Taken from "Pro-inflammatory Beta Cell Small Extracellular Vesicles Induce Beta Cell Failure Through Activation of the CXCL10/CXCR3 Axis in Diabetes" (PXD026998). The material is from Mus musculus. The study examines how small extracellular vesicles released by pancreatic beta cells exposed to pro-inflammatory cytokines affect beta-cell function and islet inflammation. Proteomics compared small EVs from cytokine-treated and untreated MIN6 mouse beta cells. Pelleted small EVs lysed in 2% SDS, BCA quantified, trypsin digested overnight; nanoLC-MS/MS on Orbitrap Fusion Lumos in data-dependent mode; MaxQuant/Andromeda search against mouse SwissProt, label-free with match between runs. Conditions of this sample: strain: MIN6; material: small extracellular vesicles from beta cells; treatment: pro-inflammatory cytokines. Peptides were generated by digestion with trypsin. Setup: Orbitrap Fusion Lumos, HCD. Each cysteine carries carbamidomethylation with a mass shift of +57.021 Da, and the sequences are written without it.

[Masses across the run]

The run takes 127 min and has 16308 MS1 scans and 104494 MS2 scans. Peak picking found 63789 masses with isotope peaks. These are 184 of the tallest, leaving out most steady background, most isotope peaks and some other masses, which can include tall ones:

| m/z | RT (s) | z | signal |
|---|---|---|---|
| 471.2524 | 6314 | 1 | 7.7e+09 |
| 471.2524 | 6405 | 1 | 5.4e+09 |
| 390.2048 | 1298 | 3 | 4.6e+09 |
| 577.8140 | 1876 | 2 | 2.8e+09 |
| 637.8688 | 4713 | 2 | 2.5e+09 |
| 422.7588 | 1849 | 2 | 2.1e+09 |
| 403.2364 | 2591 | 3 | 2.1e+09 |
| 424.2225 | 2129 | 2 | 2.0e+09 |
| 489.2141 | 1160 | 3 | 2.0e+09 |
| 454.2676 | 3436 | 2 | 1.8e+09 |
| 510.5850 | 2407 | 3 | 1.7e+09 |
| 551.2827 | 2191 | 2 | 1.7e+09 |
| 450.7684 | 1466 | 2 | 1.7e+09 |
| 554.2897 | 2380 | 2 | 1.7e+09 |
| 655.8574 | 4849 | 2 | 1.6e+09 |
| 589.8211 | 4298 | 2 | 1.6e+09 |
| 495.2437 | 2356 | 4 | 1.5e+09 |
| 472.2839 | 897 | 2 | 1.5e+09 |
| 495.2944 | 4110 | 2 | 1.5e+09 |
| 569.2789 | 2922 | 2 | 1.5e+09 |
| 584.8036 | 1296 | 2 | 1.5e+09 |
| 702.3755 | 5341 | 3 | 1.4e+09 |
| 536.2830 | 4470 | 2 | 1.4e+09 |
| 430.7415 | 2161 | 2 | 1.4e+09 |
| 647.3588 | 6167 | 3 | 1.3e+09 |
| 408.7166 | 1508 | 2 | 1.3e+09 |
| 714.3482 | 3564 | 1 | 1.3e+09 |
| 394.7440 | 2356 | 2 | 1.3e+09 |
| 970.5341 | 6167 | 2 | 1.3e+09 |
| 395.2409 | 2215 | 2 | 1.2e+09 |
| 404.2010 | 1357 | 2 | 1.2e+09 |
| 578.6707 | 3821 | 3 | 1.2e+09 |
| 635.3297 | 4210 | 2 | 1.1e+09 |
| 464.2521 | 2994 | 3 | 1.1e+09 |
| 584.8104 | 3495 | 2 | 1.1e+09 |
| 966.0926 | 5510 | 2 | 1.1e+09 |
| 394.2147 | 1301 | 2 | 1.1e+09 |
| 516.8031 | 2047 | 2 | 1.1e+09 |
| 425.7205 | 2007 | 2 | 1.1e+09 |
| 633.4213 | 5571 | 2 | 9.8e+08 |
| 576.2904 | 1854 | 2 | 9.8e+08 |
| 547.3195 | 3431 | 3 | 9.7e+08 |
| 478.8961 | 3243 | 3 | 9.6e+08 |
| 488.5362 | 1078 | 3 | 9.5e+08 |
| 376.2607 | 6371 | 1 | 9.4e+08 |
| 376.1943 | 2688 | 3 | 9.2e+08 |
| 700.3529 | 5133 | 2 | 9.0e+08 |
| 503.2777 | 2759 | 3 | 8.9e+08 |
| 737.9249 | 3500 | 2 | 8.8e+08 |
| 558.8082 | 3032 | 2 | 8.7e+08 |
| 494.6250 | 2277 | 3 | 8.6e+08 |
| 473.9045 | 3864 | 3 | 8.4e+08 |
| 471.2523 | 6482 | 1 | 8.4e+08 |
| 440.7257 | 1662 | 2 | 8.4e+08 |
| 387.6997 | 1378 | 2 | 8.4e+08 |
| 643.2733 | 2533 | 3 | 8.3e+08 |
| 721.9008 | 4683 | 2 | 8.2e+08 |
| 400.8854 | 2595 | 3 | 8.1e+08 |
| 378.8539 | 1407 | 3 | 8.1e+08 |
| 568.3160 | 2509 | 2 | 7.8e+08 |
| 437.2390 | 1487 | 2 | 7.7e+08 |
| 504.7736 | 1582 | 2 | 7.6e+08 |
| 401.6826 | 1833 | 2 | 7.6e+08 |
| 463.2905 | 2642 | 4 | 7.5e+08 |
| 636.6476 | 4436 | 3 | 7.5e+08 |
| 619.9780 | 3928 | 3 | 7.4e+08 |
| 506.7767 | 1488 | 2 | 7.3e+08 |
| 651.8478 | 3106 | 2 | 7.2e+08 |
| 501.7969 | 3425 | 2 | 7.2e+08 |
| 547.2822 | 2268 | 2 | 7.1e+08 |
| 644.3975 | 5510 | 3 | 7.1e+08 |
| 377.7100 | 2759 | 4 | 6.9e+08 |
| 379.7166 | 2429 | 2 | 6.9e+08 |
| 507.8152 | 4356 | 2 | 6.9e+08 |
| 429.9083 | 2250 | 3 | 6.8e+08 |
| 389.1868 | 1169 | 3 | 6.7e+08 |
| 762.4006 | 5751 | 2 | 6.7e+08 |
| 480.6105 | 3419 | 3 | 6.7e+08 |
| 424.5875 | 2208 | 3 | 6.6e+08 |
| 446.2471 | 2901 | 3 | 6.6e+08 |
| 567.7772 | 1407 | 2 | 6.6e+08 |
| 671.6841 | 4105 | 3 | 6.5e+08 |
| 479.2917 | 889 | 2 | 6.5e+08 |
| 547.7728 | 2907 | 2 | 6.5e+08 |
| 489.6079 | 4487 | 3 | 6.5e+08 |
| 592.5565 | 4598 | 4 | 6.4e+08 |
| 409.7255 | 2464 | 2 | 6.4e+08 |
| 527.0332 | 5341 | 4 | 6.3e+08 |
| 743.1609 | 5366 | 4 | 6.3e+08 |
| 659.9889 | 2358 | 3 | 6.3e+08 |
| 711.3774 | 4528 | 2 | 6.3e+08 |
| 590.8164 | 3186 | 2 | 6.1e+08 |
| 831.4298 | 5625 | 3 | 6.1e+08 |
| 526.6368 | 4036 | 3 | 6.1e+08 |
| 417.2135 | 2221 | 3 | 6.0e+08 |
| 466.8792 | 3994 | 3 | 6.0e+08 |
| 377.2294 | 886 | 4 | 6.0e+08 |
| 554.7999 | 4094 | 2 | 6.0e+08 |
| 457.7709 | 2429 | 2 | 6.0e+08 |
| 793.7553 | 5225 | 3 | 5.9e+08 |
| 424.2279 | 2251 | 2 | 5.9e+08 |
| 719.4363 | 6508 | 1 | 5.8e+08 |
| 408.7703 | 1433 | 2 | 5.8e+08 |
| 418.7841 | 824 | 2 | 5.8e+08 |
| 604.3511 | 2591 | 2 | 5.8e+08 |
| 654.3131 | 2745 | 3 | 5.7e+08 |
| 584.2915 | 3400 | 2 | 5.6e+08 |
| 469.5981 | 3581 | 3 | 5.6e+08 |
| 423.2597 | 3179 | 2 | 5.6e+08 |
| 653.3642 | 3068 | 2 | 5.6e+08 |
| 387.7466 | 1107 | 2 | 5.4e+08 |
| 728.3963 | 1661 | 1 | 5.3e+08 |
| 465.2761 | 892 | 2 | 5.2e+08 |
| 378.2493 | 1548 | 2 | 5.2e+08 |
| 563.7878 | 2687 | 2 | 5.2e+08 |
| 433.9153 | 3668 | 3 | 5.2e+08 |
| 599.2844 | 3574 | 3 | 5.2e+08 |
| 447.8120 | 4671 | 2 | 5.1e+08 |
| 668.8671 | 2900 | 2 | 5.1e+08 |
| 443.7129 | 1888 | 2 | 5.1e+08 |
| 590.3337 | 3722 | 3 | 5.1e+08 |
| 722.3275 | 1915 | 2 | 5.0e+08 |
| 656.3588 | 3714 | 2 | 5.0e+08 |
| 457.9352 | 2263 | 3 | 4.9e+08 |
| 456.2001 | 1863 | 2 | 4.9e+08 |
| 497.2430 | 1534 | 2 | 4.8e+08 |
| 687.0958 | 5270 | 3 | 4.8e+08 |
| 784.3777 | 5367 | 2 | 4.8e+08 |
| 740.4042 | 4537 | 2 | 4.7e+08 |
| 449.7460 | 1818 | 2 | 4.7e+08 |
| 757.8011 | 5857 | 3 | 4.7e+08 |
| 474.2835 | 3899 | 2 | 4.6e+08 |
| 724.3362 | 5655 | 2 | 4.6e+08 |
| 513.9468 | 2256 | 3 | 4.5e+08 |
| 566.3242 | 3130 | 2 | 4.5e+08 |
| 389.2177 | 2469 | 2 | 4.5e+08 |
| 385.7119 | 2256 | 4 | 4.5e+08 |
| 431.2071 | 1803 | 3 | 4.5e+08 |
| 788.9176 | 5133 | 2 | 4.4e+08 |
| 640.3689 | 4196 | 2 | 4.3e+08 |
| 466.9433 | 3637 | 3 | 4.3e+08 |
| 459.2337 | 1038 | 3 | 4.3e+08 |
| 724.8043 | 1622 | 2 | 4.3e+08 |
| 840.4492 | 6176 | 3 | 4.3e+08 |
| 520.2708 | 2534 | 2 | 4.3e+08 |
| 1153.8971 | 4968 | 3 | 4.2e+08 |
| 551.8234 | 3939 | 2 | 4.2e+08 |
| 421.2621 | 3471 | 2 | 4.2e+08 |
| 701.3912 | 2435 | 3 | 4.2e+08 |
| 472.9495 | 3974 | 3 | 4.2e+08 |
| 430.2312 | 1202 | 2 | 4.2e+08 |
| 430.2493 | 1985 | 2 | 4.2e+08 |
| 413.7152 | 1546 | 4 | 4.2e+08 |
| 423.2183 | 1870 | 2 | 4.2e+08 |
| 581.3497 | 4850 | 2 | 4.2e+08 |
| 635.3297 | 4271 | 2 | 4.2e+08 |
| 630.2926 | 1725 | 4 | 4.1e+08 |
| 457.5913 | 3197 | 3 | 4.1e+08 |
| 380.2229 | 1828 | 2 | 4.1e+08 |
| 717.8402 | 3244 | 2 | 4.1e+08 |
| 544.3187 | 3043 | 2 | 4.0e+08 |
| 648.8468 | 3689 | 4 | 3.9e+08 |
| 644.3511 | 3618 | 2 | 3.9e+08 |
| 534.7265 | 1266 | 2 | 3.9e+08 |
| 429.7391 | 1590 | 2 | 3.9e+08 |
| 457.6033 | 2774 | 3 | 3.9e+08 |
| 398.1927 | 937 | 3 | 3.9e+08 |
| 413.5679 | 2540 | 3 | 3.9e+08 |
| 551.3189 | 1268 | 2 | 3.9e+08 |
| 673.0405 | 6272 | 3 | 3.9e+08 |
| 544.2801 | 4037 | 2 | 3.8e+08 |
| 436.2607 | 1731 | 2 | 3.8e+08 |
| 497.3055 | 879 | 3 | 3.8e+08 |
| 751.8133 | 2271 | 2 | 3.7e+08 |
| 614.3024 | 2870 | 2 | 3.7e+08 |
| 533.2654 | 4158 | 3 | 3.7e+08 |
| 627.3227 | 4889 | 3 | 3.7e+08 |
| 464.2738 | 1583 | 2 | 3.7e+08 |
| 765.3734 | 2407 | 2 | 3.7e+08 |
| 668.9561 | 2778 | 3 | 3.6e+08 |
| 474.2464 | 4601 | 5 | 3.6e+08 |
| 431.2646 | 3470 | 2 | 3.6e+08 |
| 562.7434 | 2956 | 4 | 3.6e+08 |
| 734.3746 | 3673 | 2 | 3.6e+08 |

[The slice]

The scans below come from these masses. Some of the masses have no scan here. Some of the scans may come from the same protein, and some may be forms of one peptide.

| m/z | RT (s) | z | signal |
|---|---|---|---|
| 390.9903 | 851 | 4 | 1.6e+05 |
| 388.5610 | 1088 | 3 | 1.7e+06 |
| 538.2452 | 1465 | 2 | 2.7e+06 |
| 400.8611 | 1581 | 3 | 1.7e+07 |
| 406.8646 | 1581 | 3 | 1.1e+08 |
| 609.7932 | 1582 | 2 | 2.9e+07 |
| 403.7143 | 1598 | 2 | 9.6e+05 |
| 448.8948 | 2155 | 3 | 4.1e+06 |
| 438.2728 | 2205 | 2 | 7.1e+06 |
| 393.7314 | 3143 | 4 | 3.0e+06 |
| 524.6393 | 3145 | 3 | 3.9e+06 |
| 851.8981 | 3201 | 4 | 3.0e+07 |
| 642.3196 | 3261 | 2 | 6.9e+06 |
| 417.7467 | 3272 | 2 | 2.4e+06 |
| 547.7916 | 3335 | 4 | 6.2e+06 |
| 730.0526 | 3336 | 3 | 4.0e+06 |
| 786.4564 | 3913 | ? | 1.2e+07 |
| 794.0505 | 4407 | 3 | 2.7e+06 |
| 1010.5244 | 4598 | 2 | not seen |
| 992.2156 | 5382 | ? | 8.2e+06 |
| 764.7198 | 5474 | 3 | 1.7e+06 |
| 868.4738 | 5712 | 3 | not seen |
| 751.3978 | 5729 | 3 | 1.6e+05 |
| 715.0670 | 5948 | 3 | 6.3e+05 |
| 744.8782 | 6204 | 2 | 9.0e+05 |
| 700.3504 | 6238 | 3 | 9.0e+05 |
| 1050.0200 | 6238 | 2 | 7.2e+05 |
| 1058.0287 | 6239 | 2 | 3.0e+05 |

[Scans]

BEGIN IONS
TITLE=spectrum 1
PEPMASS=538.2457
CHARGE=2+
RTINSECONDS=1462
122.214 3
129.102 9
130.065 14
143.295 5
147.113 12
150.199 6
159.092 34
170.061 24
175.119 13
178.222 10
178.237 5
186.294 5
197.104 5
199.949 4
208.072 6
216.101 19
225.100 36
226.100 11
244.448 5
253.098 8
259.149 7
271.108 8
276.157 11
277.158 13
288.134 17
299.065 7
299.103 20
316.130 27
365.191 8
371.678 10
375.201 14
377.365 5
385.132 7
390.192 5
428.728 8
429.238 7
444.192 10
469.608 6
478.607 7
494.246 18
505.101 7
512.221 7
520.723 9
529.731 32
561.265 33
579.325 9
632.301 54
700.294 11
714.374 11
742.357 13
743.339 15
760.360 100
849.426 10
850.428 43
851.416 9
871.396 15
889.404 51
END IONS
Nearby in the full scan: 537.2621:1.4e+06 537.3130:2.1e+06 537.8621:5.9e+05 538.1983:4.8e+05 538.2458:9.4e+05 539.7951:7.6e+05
Marked peaks: y1 +R (175.119), y3 +AE (375.201), y5 +GE (561.265), y6 +A (632.301), y7 +Q (760.360), y8 +E (889.404), b2 +WE (316.130), b3 +Q (444.192), y7-H2O (742.357), y7-NH3 (743.339), y7-H2O++ (371.678), y8-H2O (871.396), a2 (288.134), parent-NH3++ (529.731), W immonium (159.092)
Proposed peptide: WEQAGEAER, probability 99%
Source protein: H-2 class I histocompatibility antigen, K-B alpha chain (H2-K1, P01901)

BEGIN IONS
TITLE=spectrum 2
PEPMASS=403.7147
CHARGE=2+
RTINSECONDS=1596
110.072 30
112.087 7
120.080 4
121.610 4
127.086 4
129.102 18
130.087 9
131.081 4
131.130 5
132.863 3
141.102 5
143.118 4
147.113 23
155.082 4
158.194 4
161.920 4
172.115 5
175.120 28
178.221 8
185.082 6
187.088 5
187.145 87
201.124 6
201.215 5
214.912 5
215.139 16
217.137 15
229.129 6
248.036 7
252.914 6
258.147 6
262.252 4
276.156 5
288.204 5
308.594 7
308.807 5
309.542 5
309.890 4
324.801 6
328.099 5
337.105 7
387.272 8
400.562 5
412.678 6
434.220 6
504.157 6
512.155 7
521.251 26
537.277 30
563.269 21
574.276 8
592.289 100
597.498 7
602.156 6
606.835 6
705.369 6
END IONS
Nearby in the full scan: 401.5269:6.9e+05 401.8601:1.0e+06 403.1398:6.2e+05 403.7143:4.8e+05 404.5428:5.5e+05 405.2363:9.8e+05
Marked peaks: y1 +R (175.120), y3 +MQ (434.220), y4 +S (521.251), y5 +A (592.289), y6 +L (705.369), b2 +TL (215.139), y5-H2O (574.276), a2 (187.145), R-NH3 immonium (112.087)
Proposed peptide: TLASMQR, probability 80%
Source protein: Integrator complex subunit 2 (Ints2, Q80UK8), if the peptide is right

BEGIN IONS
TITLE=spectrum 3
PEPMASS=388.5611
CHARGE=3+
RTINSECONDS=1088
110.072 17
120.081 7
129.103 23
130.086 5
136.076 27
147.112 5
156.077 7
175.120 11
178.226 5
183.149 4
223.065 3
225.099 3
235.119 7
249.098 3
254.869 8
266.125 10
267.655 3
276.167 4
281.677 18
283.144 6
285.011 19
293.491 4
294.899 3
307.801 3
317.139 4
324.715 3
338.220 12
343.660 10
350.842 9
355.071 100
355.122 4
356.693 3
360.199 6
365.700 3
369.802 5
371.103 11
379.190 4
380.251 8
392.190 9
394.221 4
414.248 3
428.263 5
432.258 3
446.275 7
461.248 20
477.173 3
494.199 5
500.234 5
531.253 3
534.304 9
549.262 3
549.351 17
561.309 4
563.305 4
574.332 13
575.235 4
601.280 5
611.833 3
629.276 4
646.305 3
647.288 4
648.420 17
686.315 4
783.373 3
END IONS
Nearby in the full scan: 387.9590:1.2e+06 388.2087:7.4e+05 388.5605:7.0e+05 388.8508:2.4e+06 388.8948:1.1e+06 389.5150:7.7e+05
Marked peaks: y1 +R (175.120), y3 +GQ (360.199), y4 +T (461.248), y5 +L (574.332), b2 +HQ (266.125), b3 +K (394.221), b2-NH3 (249.098), H immonium (110.072)
Proposed peptide: HQKPVLTGQR, probability 99%
Source protein: eIF5-mimic protein 1 (Bzw2, Q91VK1)

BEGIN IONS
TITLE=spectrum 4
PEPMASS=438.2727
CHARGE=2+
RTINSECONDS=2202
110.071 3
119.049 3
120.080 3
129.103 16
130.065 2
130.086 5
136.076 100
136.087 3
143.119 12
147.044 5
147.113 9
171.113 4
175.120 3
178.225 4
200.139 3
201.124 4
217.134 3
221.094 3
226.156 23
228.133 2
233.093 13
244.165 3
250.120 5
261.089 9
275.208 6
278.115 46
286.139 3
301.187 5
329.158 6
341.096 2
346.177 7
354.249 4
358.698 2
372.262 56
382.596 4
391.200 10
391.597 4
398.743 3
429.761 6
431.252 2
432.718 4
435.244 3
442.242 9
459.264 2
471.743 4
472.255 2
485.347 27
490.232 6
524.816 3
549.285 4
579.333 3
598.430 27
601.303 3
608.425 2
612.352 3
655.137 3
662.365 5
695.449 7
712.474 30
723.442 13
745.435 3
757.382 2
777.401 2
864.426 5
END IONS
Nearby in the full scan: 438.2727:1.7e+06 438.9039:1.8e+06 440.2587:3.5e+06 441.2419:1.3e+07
Marked peaks: y1 +K (147.113), y2 +K (275.208), y3 +P (372.262), y4 +L (485.347), y5 +I (598.430), y6 +N (712.474), b2 +YN (278.115), b3 +I (391.200), y1-H2O (129.103), y1-NH3 (130.086), y3-H2O (354.249), y6-NH3 (695.449), b2-NH3 (261.089), a2 (250.120), parent-NH3++ (429.761), internal NI-CO (200.139), internal PK (226.156), internal NI (228.133), Y immonium (136.076)
Proposed peptide: YNILPKK, probability 99%

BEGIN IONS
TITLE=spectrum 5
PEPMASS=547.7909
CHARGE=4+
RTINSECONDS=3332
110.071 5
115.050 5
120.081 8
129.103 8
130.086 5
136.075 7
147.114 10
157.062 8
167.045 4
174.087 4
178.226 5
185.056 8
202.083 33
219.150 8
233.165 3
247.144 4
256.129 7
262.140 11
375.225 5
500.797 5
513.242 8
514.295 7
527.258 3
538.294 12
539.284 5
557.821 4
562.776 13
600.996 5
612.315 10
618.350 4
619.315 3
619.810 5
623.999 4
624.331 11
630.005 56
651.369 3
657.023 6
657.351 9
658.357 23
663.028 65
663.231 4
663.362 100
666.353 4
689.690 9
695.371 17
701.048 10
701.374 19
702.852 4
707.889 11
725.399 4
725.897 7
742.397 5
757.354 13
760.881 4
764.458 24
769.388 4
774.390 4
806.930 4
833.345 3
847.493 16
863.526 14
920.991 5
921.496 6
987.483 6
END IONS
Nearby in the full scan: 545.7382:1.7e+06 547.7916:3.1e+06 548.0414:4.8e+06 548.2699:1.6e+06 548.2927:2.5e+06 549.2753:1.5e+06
Marked peaks: y1 +K (147.114), y2 +D (262.140), y3 +L (375.225), y4 +Y (538.294), y5 +I (651.369), y6 +L (764.458), y7 +V (863.526), y8++ +H (500.797), y9++ +N (557.821), y11++ +SN (658.357), y12++ +V (707.889), y15+++ +RTE (600.996), y16+++ +S (630.005), y17+++ +V (663.028), y18+++ +N (701.048), b2 +SN (202.083), b14++ (769.388), y1-H2O (129.103), y1-NH3 (130.086), b2-NH3 (185.056), b5-NH3 (527.258), b7-NH3 (757.354), b14-NH3++ (760.881), a2 (174.087), H immonium (110.071), Y immonium (136.075), y17+++ iso1 (663.362)
Proposed peptide: SNVSRTEVSNNHVLIYLDK, probability 99%

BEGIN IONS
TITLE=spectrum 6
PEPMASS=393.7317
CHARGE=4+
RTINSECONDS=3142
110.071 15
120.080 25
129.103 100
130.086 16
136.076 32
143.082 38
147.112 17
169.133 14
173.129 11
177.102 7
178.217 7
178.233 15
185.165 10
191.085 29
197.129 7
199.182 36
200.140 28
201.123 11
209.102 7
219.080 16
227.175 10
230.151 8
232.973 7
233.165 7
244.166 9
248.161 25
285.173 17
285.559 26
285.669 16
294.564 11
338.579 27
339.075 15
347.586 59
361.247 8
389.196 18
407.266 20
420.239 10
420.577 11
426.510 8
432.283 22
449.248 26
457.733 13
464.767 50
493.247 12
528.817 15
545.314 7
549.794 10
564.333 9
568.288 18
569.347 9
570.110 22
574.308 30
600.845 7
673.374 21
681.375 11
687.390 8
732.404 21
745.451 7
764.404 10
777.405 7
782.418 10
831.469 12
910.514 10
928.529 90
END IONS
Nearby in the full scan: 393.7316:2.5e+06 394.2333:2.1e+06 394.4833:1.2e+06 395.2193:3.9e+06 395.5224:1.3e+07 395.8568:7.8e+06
Marked peaks: y1 +K (147.112), y2 +T (248.161), y3 +I (361.247), y4 +A (432.283), y5 +H (569.347), y5++ (285.173), y6 +Y (732.404), y7 +V (831.469), y8 +P (928.529), y8++ (464.767), y9++ +K (528.817), y10++ +A (564.333), y11+++ +M (420.239), y12++ +S (673.374), y12+++ (449.248), b2 +LL (227.175), y1-H2O (129.103), y1-NH3 (130.086), y2-H2O (230.151), y8-H2O (910.514), a2 (199.182), internal PVYHA (568.288), internal PVYHAI (681.375), H immonium (110.071), Y immonium (136.076), y11+++ iso1 (420.577)
Proposed peptide: LLSMAKPVYHAITK, probability 99%
Source protein: U5 small nuclear ribonucleoprotein 200 kDa helicase (Snrnp200, Q6P4T2)

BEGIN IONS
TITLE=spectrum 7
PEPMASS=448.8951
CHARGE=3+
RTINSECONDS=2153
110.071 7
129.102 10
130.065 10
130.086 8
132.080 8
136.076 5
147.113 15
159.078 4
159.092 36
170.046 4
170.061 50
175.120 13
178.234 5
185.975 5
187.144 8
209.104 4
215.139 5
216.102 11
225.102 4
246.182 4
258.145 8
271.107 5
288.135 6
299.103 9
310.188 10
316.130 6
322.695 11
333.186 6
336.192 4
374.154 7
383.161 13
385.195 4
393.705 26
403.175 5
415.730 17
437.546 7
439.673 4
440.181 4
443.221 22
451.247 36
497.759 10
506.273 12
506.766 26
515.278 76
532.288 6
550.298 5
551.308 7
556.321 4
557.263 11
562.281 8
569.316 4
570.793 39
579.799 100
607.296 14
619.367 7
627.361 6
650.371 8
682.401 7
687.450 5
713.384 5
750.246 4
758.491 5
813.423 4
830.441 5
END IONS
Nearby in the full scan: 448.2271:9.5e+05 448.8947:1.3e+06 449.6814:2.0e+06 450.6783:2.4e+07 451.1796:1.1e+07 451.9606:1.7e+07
Relative to scan 1, the neutral mass is about 269.19 Da heavier. Recurring here: scan 1's b2 and y1. Moved by the same mass: scan 1's y5 to 830.441 (y7 here).
Marked peaks: y1 +R (175.120), y5++ (322.695), y7 +GE (830.441), y7++ (415.730), y8++ +A (451.247), y9++ +Q (515.278), y10++ +E (579.799), b2 +WE (316.130), y4-NH3 (556.321), y5-NH3 (627.361), y7-NH3 (813.423), y9-H2O++ (506.273), y9-NH3++ (506.766), y10-H2O++ (570.793), a2 (288.135), parent-NH3+++ (443.221), W immonium (159.092)
Proposed peptide: WEQAGEAERLR, probability 99%
Source protein: H-2 class I histocompatibility antigen, K-B alpha chain (H2-K1, P01901)

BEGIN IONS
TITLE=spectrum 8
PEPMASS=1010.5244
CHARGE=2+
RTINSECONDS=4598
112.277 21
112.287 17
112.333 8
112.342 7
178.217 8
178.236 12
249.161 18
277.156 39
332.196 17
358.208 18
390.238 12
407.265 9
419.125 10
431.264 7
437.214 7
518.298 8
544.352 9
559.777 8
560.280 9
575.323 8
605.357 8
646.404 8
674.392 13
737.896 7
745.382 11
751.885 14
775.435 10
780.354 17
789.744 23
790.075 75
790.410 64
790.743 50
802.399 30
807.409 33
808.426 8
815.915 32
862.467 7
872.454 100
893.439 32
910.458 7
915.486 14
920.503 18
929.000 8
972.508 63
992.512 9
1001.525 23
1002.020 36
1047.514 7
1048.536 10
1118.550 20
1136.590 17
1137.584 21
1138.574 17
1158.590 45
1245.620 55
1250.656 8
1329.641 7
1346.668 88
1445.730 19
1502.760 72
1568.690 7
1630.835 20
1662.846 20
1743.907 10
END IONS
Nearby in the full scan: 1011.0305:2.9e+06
Marked peaks: -
Proposed peptide: unassigned

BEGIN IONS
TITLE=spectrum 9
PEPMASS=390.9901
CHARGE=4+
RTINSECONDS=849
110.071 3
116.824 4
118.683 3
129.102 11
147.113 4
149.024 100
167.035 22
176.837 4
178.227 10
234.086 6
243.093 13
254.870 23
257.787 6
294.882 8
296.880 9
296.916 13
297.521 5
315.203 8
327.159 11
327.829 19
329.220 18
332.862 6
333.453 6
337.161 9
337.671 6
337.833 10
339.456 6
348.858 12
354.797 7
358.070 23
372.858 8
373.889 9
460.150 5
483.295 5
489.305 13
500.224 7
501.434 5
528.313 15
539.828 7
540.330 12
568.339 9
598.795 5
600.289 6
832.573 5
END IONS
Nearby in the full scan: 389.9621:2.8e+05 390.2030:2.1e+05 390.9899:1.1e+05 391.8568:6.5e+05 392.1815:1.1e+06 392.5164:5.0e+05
Marked peaks: -
Proposed peptide: none found

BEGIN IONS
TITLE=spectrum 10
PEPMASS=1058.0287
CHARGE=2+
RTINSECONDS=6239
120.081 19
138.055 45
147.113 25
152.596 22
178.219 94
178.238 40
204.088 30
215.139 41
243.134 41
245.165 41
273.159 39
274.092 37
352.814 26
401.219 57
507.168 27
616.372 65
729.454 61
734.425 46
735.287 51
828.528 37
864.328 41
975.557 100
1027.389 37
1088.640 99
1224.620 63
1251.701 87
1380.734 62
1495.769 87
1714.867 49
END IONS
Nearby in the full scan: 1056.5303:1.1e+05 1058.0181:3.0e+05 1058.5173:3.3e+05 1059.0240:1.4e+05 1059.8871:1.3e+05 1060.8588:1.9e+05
Marked peaks: y1 +K (147.113), y5 (616.372), y6 +I (729.454), y7 +V (828.528), y8 +M[+15.9949] (975.557), y9 +I (1088.640), y10 +Y (1251.701), y11 +E (1380.734), y12 +D (1495.769), b2 +LE (243.134), b6 (735.287), b7 +E (864.328), b8 +Y (1027.389), a2 (215.139), F immonium (120.081)
Proposed peptide: LEDDFDEYIM[+15.9949]VIENIIK, probability 90%

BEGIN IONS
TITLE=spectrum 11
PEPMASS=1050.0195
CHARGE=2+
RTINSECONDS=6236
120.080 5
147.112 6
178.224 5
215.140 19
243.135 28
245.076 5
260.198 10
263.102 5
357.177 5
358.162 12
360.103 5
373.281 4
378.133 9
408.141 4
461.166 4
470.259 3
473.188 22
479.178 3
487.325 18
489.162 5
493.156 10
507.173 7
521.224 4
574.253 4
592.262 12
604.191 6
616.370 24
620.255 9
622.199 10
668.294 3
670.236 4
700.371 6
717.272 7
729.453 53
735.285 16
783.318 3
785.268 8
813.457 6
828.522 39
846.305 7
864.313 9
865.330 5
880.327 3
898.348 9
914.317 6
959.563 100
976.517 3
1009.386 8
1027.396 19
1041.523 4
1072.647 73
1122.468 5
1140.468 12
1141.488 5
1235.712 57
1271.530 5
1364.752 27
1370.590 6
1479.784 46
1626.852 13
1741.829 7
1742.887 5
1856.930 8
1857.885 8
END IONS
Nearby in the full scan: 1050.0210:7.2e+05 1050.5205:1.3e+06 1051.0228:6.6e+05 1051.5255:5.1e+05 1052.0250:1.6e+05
Compared with scan 10, this peptide measures about 16.02 Da lighter. Recurring here: that scan's b2, b6, b8, y1, y5, y6 and y7.
Marked peaks: y1 +K (147.112), y2 +I (260.198), y3 +I (373.281), y4 +N (487.325), y5 +E (616.370), y6 +I (729.453), y7 +V (828.522), y8 +M (959.563), y9 +I (1072.647), y10 +Y (1235.712), y11 +E (1364.752), y12 +D (1479.784), y13 +F (1626.852), b2 +LE (243.135), b3 +D (358.162), b4 +D (473.188), b5 +F (620.255), b6 +D (735.285), b8 +EY (1027.396), b9 +I (1140.468), b10 +M (1271.530), b11 +V (1370.590), b6-H2O (717.272), b8-H2O (1009.386), b9-H2O (1122.468), a2 (215.140), a5 (592.262), internal ED (245.076), internal DF (263.102), internal IEN (357.177), internal EDD (360.103), internal DDF (378.133), internal DEY (408.141), internal IENI (470.259), internal DDFD (493.156), internal EDDF (507.173), internal DEYI (521.224), F immonium (120.080)
Proposed peptide: LEDDFDEYIMVIENIIK, probability 99%

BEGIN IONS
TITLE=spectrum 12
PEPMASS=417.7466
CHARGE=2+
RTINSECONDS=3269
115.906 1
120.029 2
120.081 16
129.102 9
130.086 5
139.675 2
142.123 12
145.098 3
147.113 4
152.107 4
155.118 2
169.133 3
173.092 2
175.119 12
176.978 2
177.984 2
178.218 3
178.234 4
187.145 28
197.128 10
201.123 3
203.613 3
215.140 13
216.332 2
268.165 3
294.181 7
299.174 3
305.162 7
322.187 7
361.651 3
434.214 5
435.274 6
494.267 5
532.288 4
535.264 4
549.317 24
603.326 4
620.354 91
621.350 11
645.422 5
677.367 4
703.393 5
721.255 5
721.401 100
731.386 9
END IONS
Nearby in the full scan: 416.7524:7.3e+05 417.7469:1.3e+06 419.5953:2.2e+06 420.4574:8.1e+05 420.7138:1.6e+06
Marked peaks: y1 +R (175.119), y2 +F (322.187), y3 +L (435.274), y4 +N (549.317), y5 +A (620.354), y6 +T (721.401), b2 +IT (215.140), y2-NH3 (305.162), y4-NH3 (532.288), y5-NH3 (603.326), y6-H2O (703.393), b2-H2O (197.128), b3-H2O (268.165), a2 (187.145), internal TA-CO (145.098), internal TA (173.092), internal ANL (299.174), F immonium (120.081)
Proposed peptide: ITANLFR, probability 99%

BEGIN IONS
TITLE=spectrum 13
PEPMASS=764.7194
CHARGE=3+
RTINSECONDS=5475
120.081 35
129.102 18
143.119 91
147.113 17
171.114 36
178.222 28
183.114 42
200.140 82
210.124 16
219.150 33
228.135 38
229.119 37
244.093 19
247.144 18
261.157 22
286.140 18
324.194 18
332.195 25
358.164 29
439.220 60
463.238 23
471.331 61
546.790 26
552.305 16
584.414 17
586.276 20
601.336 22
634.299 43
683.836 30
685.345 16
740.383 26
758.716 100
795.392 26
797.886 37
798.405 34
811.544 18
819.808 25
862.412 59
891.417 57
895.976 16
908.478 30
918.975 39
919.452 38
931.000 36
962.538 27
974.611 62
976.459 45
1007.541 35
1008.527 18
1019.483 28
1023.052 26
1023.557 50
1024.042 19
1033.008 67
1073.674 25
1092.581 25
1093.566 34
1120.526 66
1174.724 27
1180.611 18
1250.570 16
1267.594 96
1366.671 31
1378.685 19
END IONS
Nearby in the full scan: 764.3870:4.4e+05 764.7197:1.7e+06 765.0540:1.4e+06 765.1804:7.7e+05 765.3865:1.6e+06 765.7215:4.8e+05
Marked peaks: y1 +K (147.113), y2 +N (261.157), y3 +A (332.195), y4 +M (463.238), y8 (891.417), y9 +Q (1019.483), y10 +T (1120.526), y11 +F (1267.594), y11++ (634.299), y12 +V (1366.671), y12++ (683.836), y13++ +L (740.383), y14++ +D (797.886), y15++ +E (862.412), y17++ +DL (976.459), y18++ +L (1033.008), b2 +QV (228.135), y1-H2O (129.102), y11-NH3 (1250.570), b2-H2O (210.124), b3-NH3 (324.194), b4-NH3 (439.220), b5-NH3 (552.305), b7-H2O (795.392), b8-H2O (908.478), b9-H2O (1007.541), b9-NH3 (1008.527), a2 (200.140), parent-H2O+++ (758.716), internal VF-CO (219.150), internal LD (229.119), internal VF (247.144), internal DLE (358.164), F immonium (120.081)
Proposed peptide: QVLDLEDLVFTQGSHFMANK, probability 99%
Source protein: U5 small nuclear ribonucleoprotein 200 kDa helicase (Snrnp200, Q6P4T2)

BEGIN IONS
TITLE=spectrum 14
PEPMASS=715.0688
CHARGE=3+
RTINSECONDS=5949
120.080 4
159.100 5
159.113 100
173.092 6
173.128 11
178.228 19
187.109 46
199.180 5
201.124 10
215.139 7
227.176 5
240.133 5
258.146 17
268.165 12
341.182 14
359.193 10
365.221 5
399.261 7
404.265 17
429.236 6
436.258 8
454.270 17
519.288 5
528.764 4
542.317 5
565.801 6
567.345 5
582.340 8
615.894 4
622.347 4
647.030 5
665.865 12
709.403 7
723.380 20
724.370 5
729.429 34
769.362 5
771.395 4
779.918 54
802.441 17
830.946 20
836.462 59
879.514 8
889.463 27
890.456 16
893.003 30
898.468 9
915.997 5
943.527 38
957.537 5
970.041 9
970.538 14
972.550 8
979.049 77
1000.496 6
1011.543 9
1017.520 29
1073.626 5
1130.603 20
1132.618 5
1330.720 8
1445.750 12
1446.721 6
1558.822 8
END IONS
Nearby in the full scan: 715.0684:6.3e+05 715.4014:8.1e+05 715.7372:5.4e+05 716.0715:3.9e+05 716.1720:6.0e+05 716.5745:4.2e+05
Marked peaks: y3 +TRK (404.265), y4 +D (519.288), y6 +PI (729.429), y6++ (365.221), y7 +C (889.463), y8 +Q (1017.520), y9 +L (1130.603), y9++ (565.801), y10++ +L (622.347), y11 +S (1330.720), y11++ (665.865), y12 +D (1445.750), y12++ (723.380), y13 +L (1558.822), y13++ (779.918), y14++ +I (836.462), y15++ +L (893.003), y16++ +T (943.527), y17++ +A (979.049), b2 +SV (187.109), b3 +A (258.146), b4 +T (359.193), y8-NH3 (1000.496), y17-H2O++ (970.041), y17-NH3++ (970.538), b3-H2O (240.133), b4-H2O (341.182), b5-H2O (454.270), a2 (159.113), internal AT (173.092), internal SL-CO (173.128), internal LI-CO (199.180), internal SL (201.124), internal TL (215.139), internal LI (227.176), internal ATLI (399.261), internal ILDS (429.236)
Proposed peptide: SVATLILDSLLQCPIDTRK, probability 99%
Source protein: Actin-related protein 10 (Actr10, Q9QZB7)

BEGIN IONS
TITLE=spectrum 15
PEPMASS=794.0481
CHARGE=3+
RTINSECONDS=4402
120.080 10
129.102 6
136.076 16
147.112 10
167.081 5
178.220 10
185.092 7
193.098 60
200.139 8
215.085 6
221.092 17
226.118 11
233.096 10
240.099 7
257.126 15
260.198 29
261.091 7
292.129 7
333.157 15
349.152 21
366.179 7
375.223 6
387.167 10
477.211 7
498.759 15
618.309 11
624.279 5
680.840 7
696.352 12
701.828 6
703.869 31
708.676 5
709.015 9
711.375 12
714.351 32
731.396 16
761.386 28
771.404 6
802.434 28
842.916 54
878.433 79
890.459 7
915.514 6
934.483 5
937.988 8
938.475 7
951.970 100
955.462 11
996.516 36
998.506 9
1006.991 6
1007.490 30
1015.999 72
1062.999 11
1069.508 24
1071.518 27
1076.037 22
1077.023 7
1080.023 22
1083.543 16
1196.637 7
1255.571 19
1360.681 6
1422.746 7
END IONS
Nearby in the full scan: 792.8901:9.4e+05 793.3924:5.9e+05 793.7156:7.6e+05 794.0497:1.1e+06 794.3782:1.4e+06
Marked peaks: y1 +K (147.112), y2 +L (260.198), y3 +D (375.223), y5 +NE (618.309), y6 +L (731.396), y7 +A (802.434), y8 +I (915.514), y12++ (703.869), y13++ +D (761.386), y14++ +Y (842.916), y15++ +A (878.433), y16++ +F (951.970), y17++ +Q (1015.999), y18++ +Q (1080.023), b2 +GY (221.092), b3 +Q (349.152), b4 +Q (477.211), b5 +F (624.279), y1-H2O (129.102), y17-H2O++ (1006.991), y17-NH3++ (1007.490), y18-NH3++ (1071.518), a2 (193.098), internal QQ (257.126), internal YQ (292.129), F immonium (120.080), Y immonium (136.076)
Proposed peptide: GYQQFAYDGRDYIALNEDLK with an M+1 precursor, probability 90%
Source protein: Histocompatibility 2, Q region locus 4 (H2-Q4, Q8HWB2)

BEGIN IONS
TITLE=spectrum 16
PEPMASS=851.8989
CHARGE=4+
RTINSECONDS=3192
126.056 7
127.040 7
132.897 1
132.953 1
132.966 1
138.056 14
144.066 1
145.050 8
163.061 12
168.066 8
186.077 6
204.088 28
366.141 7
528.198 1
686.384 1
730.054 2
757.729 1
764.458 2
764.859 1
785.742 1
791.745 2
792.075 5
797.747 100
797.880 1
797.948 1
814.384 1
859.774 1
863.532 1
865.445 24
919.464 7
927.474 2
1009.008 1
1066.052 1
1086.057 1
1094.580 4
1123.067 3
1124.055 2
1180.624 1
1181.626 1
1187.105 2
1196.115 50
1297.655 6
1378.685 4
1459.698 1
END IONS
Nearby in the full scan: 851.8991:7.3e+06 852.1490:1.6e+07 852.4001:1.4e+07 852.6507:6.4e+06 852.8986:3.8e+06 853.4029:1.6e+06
Marked peaks: -
Proposed peptide: not identified

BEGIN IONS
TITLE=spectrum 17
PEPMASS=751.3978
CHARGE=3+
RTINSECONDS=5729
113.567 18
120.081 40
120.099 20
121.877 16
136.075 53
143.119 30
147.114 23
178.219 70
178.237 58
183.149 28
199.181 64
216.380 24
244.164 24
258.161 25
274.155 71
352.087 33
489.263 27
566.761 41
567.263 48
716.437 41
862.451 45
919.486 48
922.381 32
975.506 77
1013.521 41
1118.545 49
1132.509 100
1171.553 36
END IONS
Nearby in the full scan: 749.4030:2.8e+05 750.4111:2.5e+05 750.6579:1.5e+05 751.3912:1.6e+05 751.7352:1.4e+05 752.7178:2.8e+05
Marked peaks: -
Proposed peptide: not identified

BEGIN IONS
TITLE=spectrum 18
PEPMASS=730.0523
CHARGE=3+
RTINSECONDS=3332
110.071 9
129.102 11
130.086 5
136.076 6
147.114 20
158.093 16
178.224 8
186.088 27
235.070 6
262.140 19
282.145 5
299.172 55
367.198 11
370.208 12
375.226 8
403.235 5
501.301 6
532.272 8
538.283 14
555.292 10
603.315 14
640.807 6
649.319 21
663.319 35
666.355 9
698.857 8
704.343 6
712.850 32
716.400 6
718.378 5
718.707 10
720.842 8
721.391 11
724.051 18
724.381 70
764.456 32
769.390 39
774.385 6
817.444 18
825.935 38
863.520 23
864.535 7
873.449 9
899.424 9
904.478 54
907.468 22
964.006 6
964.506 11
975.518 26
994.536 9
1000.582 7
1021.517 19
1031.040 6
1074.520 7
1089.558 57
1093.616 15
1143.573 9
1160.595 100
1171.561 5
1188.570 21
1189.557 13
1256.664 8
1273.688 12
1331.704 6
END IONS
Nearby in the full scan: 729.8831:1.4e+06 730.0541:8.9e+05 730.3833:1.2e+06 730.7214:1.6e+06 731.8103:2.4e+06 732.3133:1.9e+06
Same neutral mass as scan 5, in a different charge state and at about the same time. Shared peaks include scan 5's b14++, y1, y2, y3, y4, y6 and y7.
Marked peaks: y1 +K (147.114), y2 +D (262.140), y3 +L (375.226), y4 +Y (538.283), y6 +LI (764.456), y7 +V (863.520), y8 +H (1000.582), b7 (774.385), b8 +V (873.449), b10 +SN (1074.520), b11 +N (1188.570), b12++ +H (663.319), b13++ +V (712.850), b14++ +L (769.390), b15++ +I (825.935), b16++ +Y (907.468), b17++ +L (964.006), b18++ +D (1021.517), y1-H2O (129.102), y1-NH3 (130.086), b13-NH3++ (704.343), parent-H2O+++ (724.051), parent-NH3+++ (724.381), H immonium (110.071), Y immonium (136.076), b17++ iso1 (964.506)
Proposed peptide: SNVSRTEVSNNHVLIYLDK, probability 99%
Probably mixed in: NAIANASTLAEVER (2+), giving b2 (186.088), b3 (299.172), b4 (370.208), y4 (532.272), b6 (555.292), y5 (603.315), y6 (716.400), y7 (817.444), y8 (904.478), y9 (975.518), y10 (1089.558), y11 (1160.595)

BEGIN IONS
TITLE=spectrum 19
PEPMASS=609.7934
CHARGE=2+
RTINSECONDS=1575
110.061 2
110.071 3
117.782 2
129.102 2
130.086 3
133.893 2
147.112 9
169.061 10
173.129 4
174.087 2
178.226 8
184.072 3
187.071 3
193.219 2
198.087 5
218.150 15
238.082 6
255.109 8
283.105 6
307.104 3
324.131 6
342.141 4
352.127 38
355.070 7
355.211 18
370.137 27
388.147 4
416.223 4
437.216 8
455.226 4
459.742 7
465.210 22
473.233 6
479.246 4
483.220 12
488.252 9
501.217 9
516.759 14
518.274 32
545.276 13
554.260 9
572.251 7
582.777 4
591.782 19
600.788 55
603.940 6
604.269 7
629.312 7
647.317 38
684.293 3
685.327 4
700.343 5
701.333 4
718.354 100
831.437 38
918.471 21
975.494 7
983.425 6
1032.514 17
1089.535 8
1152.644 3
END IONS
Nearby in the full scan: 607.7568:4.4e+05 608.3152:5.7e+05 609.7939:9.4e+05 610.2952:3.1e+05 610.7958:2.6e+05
Marked peaks: y1 +K (147.112), y2 +A (218.150), y3 +H (355.211), y4 +Y (518.274), y5 +E (647.317), y6 +A (718.354), y7 +L (831.437), y7++ (416.223), y8 +S (918.471), y8++ (459.742), y9 +G (975.494), y9++ (488.252), y10 +G (1032.514), y10++ (516.759), y11 +G (1089.535), y11++ (545.276), b2 +EG (187.071), b5 +GGS (388.147), b10++ (501.217), y1-H2O (129.102), y1-NH3 (130.086), y5-H2O (629.312), y6-H2O (700.343), y6-NH3 (701.333), y9-H2O++ (479.246), b2-H2O (169.061), b4-H2O (283.105), b5-H2O (370.137), b6-H2O (483.220), b7-H2O (554.260), b10-H2O (983.425), parent-H2O++ (600.788), H immonium (110.071)
Proposed peptide: EGGGSLAEYHAK, probability 99%

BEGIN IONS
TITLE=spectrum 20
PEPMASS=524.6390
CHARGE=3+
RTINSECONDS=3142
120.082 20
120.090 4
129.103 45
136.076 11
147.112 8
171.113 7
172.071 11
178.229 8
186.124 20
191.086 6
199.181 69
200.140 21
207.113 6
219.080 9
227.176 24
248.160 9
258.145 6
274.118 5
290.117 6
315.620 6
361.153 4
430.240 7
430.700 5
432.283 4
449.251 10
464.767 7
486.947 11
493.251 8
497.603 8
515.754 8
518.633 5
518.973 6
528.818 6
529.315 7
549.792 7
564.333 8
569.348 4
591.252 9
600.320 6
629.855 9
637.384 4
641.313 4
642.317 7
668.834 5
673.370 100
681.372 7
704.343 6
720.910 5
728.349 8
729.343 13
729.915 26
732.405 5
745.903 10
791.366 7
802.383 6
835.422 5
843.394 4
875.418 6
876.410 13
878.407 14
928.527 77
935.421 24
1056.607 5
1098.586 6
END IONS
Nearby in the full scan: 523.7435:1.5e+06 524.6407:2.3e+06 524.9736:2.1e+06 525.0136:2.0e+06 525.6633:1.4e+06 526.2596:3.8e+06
Same neutral mass as scan 6, in a different charge state and at about the same time. The peaks in common include scan 6's y5, y6, y8, y8++, y9++, y10++, y12++ and y12+++.
Marked peaks: y1 +K (147.112), y2 +T (248.160), y4 +AI (432.283), y5 +H (569.348), y6 +Y (732.405), y8 +PV (928.527), y8++ (464.767), y9++ +K (528.818), y10++ +A (564.333), y11++ +M (629.855), y12++ +S (673.370), y12+++ (449.251), y13++ +L (729.915), y13+++ (486.947), b2 +LL (227.176), y1-H2O (129.103), y13-H2O++ (720.910), a2 (199.181), parent-H2O+++ (518.633), internal SM-CO (191.086), internal AK (200.140), internal SM (219.080), internal SMA (290.117), internal PVYHAI (681.372), Y immonium (136.076), parent-H2O+++ iso1 (518.973), y9++ iso1 (529.315)
Proposed peptide: LLSMAKPVYHAITK, probability 99%
Source protein: U5 small nuclear ribonucleoprotein 200 kDa helicase (Snrnp200, Q6P4T2)
Probably mixed in: LGSSLDWDR (2+), giving b2 (171.113), b3 (258.145), y4 (591.252), y5 (704.343), y6 (791.366), y7 (878.407), y8 (935.421)

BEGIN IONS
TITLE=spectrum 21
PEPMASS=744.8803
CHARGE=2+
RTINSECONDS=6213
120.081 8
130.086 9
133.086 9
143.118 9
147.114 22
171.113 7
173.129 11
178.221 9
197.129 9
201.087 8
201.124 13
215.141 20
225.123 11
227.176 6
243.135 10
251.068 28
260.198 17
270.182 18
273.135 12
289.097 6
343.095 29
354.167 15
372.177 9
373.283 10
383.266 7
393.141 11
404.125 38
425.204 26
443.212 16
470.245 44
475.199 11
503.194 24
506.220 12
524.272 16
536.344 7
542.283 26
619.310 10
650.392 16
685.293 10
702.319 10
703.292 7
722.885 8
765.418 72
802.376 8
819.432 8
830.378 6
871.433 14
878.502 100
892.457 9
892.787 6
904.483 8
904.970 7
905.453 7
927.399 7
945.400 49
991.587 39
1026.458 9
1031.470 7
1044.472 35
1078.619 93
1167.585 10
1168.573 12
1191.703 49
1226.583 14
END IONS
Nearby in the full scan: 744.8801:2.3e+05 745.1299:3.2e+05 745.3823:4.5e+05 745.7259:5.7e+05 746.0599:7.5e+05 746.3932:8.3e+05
Marked peaks: b2 +EL (243.135), b3 +E (372.177), b4 +A (443.212), b5 +V (542.283), b6 +C (702.319), b7 +Q (830.378), b8 +D (945.400), b9 +V (1044.472), y2-H2O (227.176), b2-H2O (225.123), b3-H2O (354.167), b4-H2O (425.204), b5-H2O (524.272), b8-H2O (927.399), b9-H2O (1026.458), b11-H2O (1226.583), a2 (215.141), a7 (802.376), internal CQD (404.125), internal VCQD (503.194)
Proposed peptide: ELEAVCQDVLSLL, probability 90%
Source protein: 14-3-3 protein gamma (Ywhag, P61982)

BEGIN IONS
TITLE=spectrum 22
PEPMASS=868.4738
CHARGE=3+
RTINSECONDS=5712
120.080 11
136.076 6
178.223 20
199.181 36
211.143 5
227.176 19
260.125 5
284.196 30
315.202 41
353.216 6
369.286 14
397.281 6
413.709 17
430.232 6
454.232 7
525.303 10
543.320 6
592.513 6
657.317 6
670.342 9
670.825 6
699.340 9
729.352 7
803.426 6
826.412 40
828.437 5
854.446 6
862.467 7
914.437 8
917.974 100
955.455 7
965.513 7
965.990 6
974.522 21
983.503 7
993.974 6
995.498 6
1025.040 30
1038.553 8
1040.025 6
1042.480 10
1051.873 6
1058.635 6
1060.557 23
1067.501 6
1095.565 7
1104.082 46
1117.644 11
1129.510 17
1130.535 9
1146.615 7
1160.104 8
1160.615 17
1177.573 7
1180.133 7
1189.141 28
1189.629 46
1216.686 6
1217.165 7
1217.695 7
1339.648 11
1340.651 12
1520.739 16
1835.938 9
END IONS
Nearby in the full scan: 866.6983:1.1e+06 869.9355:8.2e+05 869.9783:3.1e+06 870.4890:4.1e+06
Marked peaks: y3 +PAK (315.202), y4 +D (430.232), y10 (1117.644), y16++ (917.974), y17++ +L (974.522), y18++ +T (1025.040), y19++ +A (1060.557), y20++ +S (1104.082), y21++ +L (1160.615), y22++ +G (1189.141), b2 +LI (227.176), b3 +G (284.196), b4 +L (397.281), y14-H2O++ (803.426), y17-H2O++ (965.513), y17-NH3++ (965.990), y20-NH3++ (1095.565), y22-H2O++ (1180.133), a2 (199.181), a4 (369.286), parent-H2O+++ (862.467), internal LP (211.143), internal SAT (260.125), F immonium (120.080), Y immonium (136.076)
Proposed peptide: LIGLSATLPNYEDVATFLRVDPAK, probability 90%
Source protein: U5 small nuclear ribonucleoprotein 200 kDa helicase (Snrnp200, Q6P4T2)

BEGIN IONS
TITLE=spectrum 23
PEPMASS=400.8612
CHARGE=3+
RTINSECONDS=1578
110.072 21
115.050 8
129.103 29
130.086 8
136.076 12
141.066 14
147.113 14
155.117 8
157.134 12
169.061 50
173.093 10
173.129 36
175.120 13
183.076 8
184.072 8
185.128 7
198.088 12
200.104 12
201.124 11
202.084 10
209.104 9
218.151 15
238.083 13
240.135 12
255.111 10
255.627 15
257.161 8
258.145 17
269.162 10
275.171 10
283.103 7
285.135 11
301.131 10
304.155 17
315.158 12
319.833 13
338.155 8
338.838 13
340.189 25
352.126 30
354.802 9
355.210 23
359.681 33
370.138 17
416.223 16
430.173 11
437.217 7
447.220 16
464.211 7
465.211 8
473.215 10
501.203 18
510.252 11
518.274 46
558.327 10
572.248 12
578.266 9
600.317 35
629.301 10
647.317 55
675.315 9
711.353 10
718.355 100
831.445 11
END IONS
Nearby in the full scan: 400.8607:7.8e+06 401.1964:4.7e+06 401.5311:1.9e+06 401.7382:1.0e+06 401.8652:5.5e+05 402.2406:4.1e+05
Compared with scan 19, the neutral mass is about 18.01 Da lighter. The peaks in common include scan 19's y1, y2, y3, y4, y5, y6, y7 and y7++. Shifted by that mass: scan 19's b5 to 370.138.
Marked peaks: y1 +K (147.113), y2 +A (218.151), y3 +H (355.210), y4 +Y (518.274), y5 +E (647.317), y6 +A (718.355), y6++ (359.681), y7 +L (831.445), y7++ (416.223), y9+++ +GS[-18.0106] (319.833), y10+++ +G (338.838), b5 (370.138), y1-H2O (129.103), y1-NH3 (130.086), y2-NH3 (201.124), y5-H2O (629.301), y5-H2O++ (315.158), b2-H2O (169.061), b4-H2O (283.103), b5-H2O (352.126), b6-H2O (465.211), internal GG (115.050), internal LA-CO (157.134), internal GGS[-18.0106] (184.072), internal LA (185.128), internal HA (209.104), internal GS[-18.0106]L (240.135), internal YH (301.131), internal EYH (430.173), H immonium (110.072), Y immonium (136.076)
Proposed peptide: EGGGS[-18.0106]LAEYHAK, probability 60%; or E[-18.0106]GGGSLAEYHAK, probability 25%
The fragments leave the site open.

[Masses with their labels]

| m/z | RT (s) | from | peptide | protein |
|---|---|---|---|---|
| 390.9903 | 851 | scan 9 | no label | - |
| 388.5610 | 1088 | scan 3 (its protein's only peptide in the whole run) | HQKPVLTGQR | Bzw2 (rests on one peptide) |
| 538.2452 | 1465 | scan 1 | WEQAGEAER | H2-K1 |
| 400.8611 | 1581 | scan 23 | EGGGS[-18.0106]LAEYHAK (site uncertain) | - |
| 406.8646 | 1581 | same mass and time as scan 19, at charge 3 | EGGGSLAEYHAK | - |
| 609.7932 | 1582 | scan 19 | EGGGSLAEYHAK | - |
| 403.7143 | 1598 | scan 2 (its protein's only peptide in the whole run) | TLASMQR (uncertain) | Ints2, if the peptide is right (rests on one peptide) |
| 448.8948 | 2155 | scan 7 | WEQAGEAERLR | H2-K1 |
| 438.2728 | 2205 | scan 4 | YNILPKK | - |
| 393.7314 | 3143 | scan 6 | LLSMAKPVYHAITK | Snrnp200 |
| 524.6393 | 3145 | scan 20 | LLSMAKPVYHAITK | Snrnp200 |
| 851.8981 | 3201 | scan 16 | no label | - |
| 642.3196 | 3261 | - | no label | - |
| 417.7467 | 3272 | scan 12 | ITANLFR | - |
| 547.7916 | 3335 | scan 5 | SNVSRTEVSNNHVLIYLDK | - |
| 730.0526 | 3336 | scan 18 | SNVSRTEVSNNHVLIYLDK | - |
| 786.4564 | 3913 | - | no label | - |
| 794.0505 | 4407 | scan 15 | GYQQFAYDGRDYIALNEDLK with an M+1 precursor | H2-Q4 |
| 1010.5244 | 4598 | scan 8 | no label | - |
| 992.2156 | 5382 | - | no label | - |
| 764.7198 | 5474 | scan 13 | QVLDLEDLVFTQGSHFMANK | Snrnp200 |
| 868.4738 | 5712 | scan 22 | LIGLSATLPNYEDVATFLRVDPAK | Snrnp200 |
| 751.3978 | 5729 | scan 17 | no label | - |
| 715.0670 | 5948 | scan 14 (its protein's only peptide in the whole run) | SVATLILDSLLQCPIDTRK | Actr10 (rests on one peptide) |
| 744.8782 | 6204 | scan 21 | ELEAVCQDVLSLL | Ywhag |
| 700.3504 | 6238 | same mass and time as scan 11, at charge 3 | LEDDFDEYIMVIENIIK | - |
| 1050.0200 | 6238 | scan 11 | LEDDFDEYIMVIENIIK | - |
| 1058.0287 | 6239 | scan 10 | LEDDFDEYIM[+15.9949]VIENIIK | - |

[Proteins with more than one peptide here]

- Scans 1 and 7: 2 peptides of H-2 class I histocompatibility antigen, K-B alpha chain (H2-K1, P01901). These scans cover residues 168-178 of its 369 residues.
- Scans 6, 13, 20 and 22: 3 peptides of U5 small nuclear ribonucleoprotein 200 kDa helicase (Snrnp200, Q6P4T2). These scans cover residues 407-426, 648-671 and 1539-1552 of its 2136 residues.